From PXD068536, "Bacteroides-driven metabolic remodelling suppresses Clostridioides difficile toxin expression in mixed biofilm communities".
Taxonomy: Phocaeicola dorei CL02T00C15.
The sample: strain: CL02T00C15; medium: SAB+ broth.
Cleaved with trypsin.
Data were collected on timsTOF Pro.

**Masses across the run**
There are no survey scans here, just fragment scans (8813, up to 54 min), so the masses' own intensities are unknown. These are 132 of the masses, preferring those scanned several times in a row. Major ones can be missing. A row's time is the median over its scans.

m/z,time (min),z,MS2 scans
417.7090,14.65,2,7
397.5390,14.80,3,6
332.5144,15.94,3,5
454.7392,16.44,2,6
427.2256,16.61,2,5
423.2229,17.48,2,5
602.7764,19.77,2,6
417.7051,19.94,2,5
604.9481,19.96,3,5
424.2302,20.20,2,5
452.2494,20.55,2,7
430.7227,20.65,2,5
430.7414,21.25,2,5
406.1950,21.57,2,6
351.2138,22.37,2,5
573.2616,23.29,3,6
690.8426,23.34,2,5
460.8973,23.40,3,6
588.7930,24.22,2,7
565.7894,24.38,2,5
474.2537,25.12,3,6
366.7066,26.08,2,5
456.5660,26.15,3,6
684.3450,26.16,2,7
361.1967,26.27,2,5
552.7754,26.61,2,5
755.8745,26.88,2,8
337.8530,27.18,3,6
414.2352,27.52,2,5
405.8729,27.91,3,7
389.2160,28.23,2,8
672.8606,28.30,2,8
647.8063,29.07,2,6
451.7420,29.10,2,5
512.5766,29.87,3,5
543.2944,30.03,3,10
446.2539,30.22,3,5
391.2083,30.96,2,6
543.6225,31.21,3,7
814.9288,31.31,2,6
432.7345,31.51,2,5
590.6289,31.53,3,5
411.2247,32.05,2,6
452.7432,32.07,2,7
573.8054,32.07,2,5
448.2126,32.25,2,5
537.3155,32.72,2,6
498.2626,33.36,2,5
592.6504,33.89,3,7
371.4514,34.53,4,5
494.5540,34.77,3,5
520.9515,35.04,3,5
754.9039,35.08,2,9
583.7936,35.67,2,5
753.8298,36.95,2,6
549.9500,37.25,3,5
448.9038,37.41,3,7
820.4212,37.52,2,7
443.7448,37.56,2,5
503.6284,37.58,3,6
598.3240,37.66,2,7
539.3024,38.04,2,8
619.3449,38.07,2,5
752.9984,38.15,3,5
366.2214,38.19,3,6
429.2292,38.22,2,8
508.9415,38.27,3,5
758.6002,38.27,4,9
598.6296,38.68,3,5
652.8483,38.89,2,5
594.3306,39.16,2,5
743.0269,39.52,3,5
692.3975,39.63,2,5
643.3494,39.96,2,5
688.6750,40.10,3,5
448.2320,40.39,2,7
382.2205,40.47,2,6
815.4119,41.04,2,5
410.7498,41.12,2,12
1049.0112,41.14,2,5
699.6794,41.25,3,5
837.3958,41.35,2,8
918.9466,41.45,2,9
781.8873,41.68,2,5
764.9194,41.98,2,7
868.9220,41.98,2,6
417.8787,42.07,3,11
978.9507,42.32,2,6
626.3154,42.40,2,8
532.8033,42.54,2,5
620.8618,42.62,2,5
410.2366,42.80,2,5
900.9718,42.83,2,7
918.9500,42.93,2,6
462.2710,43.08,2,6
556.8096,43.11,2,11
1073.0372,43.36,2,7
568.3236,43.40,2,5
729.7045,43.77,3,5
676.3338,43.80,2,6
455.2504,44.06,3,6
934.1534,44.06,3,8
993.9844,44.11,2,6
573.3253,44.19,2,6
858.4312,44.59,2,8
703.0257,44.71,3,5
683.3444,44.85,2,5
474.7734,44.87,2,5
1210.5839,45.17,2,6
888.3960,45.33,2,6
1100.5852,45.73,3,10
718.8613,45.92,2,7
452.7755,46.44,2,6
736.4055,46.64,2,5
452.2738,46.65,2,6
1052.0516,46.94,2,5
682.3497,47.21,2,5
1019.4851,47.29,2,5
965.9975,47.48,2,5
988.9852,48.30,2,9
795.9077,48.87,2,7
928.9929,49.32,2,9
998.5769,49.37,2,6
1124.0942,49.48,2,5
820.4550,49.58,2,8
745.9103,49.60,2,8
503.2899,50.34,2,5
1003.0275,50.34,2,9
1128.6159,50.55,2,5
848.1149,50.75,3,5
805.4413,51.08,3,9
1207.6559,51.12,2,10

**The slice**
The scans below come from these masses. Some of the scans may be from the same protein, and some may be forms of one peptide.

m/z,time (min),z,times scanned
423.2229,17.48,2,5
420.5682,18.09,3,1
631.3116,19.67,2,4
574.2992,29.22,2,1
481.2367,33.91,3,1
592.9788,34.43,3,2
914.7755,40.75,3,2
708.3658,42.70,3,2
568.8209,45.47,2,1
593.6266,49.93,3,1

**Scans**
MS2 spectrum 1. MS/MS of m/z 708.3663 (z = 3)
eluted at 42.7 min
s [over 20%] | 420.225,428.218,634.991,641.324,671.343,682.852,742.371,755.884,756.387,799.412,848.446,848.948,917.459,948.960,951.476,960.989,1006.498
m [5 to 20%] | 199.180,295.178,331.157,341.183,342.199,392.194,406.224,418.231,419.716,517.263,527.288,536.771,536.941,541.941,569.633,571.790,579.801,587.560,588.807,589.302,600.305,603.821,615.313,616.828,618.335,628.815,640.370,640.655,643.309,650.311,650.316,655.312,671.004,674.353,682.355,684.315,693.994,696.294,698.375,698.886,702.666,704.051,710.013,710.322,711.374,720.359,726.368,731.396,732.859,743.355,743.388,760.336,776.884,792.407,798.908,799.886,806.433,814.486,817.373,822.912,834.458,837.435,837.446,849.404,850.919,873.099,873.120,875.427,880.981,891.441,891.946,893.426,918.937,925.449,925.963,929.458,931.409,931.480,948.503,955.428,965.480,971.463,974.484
Best candidate: LIDGQLVQHGN[Deamidated]GIMLDGDVK
Conf.: low, 40%
Assigned peaks:
* 199.18 = a2
* 342.20 = b3
* 418.23 = y4
* 527.29 = b5
* 579.80 = b11-H2O++
* 588.81 = b11++
* 640.37 = b6
* 684.32 = y13-NH3++
* 742.37 = y14++
* 798.91 = y15++
* 891.44 = y17++
* 891.95 = y17++ isotope
* 948.96 = y18++

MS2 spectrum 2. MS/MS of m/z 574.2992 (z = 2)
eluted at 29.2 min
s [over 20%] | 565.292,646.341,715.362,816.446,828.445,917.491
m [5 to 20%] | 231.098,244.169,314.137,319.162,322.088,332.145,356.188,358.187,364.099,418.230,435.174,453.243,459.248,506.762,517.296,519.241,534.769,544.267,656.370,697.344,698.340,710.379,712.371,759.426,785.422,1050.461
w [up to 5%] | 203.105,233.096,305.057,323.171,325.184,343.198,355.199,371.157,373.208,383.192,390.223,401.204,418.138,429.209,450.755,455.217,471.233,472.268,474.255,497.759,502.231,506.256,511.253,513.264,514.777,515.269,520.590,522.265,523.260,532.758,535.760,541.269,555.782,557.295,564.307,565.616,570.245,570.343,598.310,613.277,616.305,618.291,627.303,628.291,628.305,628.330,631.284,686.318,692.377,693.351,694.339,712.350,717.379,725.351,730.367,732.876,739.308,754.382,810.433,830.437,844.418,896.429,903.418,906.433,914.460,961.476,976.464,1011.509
Best candidate: TETGIEVVGDK
Conf.: high, 99%
Assigned peaks:
* 203.11 = a2
* 231.10 = b2
* 314.14 = b3-H2O
* 319.16 = y3
* 332.15 = b3
* 371.16 = b4-H2O
* 401.20 = y4-NH3
* 418.23 = y4
* 459.25 = y9++
* 517.30 = y5
* 565.29 = precursor-H2O++
* 613.28 = b6-H2O
* 628.33 = y6-H2O
* 631.28 = b6
* 646.34 = y6
* 712.35 = b7-H2O
* 730.37 = b7
* 759.43 = y7
* 816.45 = y8
* 917.49 = y9

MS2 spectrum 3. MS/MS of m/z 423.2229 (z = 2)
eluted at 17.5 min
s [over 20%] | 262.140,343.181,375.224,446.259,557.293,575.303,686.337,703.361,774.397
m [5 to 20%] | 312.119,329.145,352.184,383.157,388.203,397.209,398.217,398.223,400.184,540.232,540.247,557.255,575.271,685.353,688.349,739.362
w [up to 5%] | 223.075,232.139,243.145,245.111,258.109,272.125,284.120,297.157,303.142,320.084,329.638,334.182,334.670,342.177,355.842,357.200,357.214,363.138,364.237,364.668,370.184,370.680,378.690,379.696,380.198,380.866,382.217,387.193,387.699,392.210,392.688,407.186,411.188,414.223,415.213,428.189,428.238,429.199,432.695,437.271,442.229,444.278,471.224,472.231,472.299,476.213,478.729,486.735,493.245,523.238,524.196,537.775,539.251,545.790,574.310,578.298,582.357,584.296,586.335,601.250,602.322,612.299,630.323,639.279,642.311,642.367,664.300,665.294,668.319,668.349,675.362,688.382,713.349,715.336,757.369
Best candidate: AAQEALDK
Conf.: high, 99%
Assigned peaks:
* 243.15 = a3
* 245.11 = y2-NH3
* 258.11 = internal QE
* 262.14 = y2
* 329.15 = internal AQE
* 343.18 = y6-H2O++
* 352.18 = y6++
* 357.21 = y3-H2O
* 375.22 = y3
* 383.16 = b4-NH3
* 387.70 = y7++
* 400.18 = b4
* 414.22 = precursor-H2O++
* 429.20 = internal EALD
* 442.23 = internal QEAL
* 446.26 = y4
* 471.22 = b5
* 557.29 = y5-H2O
* 575.30 = y5
* 584.30 = b6
* 685.35 = y6-H2O
* 686.34 = y6-NH3
* 703.36 = y6
* 757.37 = y7-NH3
* 774.40 = y7

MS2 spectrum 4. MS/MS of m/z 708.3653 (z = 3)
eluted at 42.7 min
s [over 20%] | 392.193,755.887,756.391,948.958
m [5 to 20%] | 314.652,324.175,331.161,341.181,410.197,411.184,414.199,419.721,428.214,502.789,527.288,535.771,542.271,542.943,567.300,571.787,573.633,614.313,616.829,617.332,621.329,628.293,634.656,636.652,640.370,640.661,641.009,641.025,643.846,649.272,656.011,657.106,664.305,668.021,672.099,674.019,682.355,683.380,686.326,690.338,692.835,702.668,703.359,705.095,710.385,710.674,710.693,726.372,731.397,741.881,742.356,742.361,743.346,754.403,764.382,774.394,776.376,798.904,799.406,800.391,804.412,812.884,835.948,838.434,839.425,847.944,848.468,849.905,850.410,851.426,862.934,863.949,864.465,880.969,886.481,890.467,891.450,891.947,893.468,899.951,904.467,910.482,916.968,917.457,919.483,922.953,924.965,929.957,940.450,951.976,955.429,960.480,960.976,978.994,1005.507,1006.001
Best candidate: LIDGQLVQHGN[Deamidated]GIMLDGDVK
Conf.: medium, 65%
Assigned peaks:
* 502.79 = b9++
* 527.29 = b5
* 640.37 = b6
* 692.84 = y13++
* 742.36 = y14++
* 798.90 = y15++
* 862.93 = y16++
* 890.47 = y8
* 891.45 = y17++
* 891.95 = y17++ isotope
* 940.45 = y18-NH3++
* 948.96 = y18++
* 1005.51 = y19++
* 1006.00 = y19++ isotope

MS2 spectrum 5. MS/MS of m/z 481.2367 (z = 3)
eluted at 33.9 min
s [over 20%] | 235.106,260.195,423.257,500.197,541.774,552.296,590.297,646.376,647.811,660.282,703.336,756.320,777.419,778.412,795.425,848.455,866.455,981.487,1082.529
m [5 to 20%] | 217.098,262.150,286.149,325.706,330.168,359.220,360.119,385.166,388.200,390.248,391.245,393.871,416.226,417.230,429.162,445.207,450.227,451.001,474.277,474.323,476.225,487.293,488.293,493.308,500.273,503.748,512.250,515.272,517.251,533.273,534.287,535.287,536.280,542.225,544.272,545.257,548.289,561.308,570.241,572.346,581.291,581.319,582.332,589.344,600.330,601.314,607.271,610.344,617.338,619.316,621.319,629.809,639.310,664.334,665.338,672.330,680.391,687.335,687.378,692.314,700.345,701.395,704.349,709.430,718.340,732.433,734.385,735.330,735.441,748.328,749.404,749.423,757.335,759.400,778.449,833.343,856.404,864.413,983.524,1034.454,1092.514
Best candidate: FDPTDADKEYLK
Conf.: high, 99%
Assigned peaks:
* 235.11 = a2
* 260.20 = y2
* 423.26 = y3
* 429.16 = internal DPTD
* 500.20 = internal PTDAD
* 534.29 = y4-H2O
* 541.77 = y9++
* 552.30 = y4
* 581.29 = y10-H2O++
* 590.30 = y10++
* 639.31 = y11-NH3++
* 647.81 = y11++
* 680.39 = y5
* 777.42 = y6-H2O
* 778.41 = y6-NH3
* 795.43 = y6
* 848.46 = y7-H2O
* 866.46 = y7
* 981.49 = y8
* 1082.53 = y9

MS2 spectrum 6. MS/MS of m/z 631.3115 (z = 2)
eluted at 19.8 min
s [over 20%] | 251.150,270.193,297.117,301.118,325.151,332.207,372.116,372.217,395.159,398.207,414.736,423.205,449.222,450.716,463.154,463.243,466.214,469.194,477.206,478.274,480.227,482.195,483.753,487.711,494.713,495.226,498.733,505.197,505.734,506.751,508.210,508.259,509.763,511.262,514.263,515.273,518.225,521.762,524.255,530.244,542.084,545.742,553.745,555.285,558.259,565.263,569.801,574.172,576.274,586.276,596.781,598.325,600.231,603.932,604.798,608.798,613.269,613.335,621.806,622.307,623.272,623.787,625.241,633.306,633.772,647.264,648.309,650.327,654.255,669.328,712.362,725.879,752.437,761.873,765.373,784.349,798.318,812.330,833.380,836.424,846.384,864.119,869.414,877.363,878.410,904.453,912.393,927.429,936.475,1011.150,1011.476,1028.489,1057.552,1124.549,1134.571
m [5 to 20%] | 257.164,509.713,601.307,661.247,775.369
Best candidate: HLVQDGNYTSK
Conf.: high, 99%
Assigned peaks:
* 251.15 = b2
* 332.21 = b3-H2O
* 478.27 = b4
* 505.73 = b9-H2O++
* 558.26 = b10++
* 576.27 = b5-NH3
* 622.31 = precursor-H2O++
* 633.31 = b6-NH3
* 650.33 = b6
* 669.33 = y6
* 784.35 = y7
* 912.39 = y8
* 927.43 = b8
* 1011.48 = y9
* 1028.49 = b9
* 1124.55 = y10

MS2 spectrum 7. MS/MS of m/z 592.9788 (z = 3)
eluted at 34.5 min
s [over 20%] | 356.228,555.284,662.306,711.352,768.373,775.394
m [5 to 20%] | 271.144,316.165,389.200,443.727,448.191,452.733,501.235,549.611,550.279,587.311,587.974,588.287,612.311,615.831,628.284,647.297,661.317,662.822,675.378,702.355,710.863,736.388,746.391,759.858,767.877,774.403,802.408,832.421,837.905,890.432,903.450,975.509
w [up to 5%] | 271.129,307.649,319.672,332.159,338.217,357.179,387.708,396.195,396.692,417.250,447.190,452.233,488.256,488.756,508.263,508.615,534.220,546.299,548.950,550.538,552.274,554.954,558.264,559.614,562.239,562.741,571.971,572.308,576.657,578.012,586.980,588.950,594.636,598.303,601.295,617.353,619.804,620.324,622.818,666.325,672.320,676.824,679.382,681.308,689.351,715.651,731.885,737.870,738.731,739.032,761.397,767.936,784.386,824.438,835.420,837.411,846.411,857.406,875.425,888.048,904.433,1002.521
Best candidate: unknown

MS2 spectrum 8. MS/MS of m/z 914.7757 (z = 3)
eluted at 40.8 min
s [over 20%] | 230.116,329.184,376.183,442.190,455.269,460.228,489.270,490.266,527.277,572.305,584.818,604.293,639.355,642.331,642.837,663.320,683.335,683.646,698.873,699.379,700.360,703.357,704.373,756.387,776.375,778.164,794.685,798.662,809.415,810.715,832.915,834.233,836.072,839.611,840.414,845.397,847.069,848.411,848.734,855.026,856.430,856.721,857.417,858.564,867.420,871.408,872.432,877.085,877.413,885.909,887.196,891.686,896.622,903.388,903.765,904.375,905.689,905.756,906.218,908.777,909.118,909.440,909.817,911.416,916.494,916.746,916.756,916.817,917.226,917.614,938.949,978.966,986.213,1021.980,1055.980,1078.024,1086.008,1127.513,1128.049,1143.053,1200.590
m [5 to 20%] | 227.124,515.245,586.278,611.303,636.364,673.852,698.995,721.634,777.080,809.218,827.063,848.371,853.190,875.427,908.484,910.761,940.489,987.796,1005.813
Best candidate: ISGSNIQSGKPVDIDSDYYVDLNDK
Conf.: high, 99%
Assigned peaks:
* 329.18 = internal IQS
* 376.18 = y3
* 442.19 = b5-NH3
* 489.27 = y4
* 515.25 = y8++
* 572.31 = b6
* 584.82 = b12++
* 586.28 = y5-H2O
* 604.29 = y5
* 642.33 = b13++
* 642.84 = b13++ isotope
* 683.34 = b7-NH3
* 698.87 = b14++
* 699.38 = b14++ isotope
* 700.36 = b7
* 703.36 = y6
* 756.39 = b15++
* 848.41 = y7-H2O
* 857.42 = b17++
* 877.09 = y24+++
* 877.41 = y24+++ isotope
* 885.91 = y15++
* 908.78 = precursor-H2O+++
* 909.12 = precursor-H2O+++ isotope
* 938.95 = b18++
* 1021.98 = y18++
* 1086.01 = y19++

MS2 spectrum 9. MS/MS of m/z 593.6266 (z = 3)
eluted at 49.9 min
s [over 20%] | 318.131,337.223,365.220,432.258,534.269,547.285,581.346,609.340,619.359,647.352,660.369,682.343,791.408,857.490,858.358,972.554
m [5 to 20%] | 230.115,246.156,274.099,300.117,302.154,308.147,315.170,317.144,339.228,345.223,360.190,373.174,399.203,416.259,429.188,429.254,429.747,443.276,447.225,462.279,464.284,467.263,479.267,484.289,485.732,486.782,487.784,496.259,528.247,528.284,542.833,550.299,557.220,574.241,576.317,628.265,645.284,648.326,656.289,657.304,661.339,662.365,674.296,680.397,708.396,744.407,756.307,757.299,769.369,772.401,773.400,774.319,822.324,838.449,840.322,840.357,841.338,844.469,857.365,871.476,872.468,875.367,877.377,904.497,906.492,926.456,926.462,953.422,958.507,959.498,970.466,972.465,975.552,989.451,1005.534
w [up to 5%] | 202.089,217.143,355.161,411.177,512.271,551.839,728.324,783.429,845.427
Best candidate: no confident match

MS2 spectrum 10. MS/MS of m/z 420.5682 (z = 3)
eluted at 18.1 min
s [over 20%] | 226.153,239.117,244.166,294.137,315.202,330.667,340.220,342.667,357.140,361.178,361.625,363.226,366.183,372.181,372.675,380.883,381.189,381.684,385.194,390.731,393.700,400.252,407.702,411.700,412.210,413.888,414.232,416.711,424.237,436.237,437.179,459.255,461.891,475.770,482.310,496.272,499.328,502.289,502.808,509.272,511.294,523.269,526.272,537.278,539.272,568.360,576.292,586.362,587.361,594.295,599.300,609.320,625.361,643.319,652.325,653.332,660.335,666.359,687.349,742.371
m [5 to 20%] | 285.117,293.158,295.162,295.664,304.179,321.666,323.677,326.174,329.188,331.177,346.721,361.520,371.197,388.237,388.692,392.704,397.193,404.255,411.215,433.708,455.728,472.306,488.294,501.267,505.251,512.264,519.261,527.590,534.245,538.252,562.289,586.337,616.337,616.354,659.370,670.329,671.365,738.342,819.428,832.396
Best candidate: THAINHSAIAPK
Conf.: high, 98%
Assigned peaks:
* 239.12 = b2
* 244.17 = y2
* 315.20 = y3
* 372.18 = b7-H2O++
* 372.68 = b7-NH3++
* 381.19 = b7++
* 407.70 = b8-H2O++
* 416.71 = b8++
* 475.77 = y9++
* 499.33 = y5
* 502.29 = y10-H2O++
* 511.29 = y10++
* 519.26 = b5-H2O
* 537.28 = b5
* 586.36 = y6
* 832.40 = b8

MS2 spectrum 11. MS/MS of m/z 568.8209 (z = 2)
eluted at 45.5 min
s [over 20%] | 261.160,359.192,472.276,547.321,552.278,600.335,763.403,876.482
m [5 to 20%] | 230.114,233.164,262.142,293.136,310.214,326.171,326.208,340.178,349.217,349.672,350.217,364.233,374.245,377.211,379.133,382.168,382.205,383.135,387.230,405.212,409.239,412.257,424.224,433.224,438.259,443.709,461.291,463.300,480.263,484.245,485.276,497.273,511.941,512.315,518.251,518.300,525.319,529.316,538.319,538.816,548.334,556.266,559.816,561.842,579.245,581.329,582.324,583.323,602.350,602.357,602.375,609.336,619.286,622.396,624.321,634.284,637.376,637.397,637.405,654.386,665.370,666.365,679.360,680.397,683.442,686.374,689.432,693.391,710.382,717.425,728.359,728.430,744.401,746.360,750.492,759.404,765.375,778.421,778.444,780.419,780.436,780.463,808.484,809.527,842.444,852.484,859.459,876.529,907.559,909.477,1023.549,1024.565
Best candidate: LFIYQIPDK
Conf.: high, 99%
Assigned peaks:
* 233.16 = a2
* 261.16 = b2
* 262.14 = y2
* 326.17 = internal IPD
* 359.19 = y3
* 374.25 = b3
* 382.21 = y6++
* 405.21 = internal IYQ
* 424.22 = internal FIY
* 472.28 = y4
* 518.30 = internal IYQI
* 559.82 = precursor-H2O++
* 582.32 = y5-H2O
* 600.34 = y5
* 637.38 = a5
* 665.37 = b5
* 746.36 = y6-NH3
* 763.40 = y6
* 778.44 = b6
* 859.46 = y7-NH3
* 876.48 = y7
* 1023.55 = y8

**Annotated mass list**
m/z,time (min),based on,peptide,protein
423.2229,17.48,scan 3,AAQEALDK,DUF4251 domain-containing protein (A0A5C6LI84)
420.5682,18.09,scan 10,THAINHSAIAPK,RagB/SusD family nutrient uptake outer membrane protein (A0A4Q5HYQ3)
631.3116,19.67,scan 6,HLVQDGNYTSK,DUF4374 domain-containing protein (A0AA95HMH8)
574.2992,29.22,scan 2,TETGIEVVGDK,DUF4374 domain-containing protein (A0AA95HMH8)
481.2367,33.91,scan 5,FDPTDADKEYLK,DUF4374 domain-containing protein (A0AA95HMH8)
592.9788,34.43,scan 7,unknown,-
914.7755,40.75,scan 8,ISGSNIQSGKPVDIDSDYYVDLNDK,DUF4374 domain-containing protein (A0AA95HMH8)
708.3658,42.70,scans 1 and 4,LIDGQLVQHGN[Deamidated]GIMLDGDVK (uncertain),"DUF4374 domain-containing protein (A0AA95HMH8), if the peptide is right"
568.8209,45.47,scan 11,LFIYQIPDK,RagB/SusD family nutrient uptake outer membrane protein (A0A4Q5HYQ3)
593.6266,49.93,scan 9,unknown,-

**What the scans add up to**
- Scans 2, 5, 6 and 8: 4 peptides of DUF4374 domain-containing protein (QNN11_04195, A0AA95HMH8). These scans cover residues 209-219, 244-255, 283-293 and 318-342 of its 459 residues. Scans 1 and 4 may belong here too.
- Scans 10 and 11: 2 peptides of RagB/SusD family nutrient uptake outer membrane protein (F2Y51_05465, A0A4Q5HYQ3). These scans cover residues 458-469 and 477-485 of its 498 residues.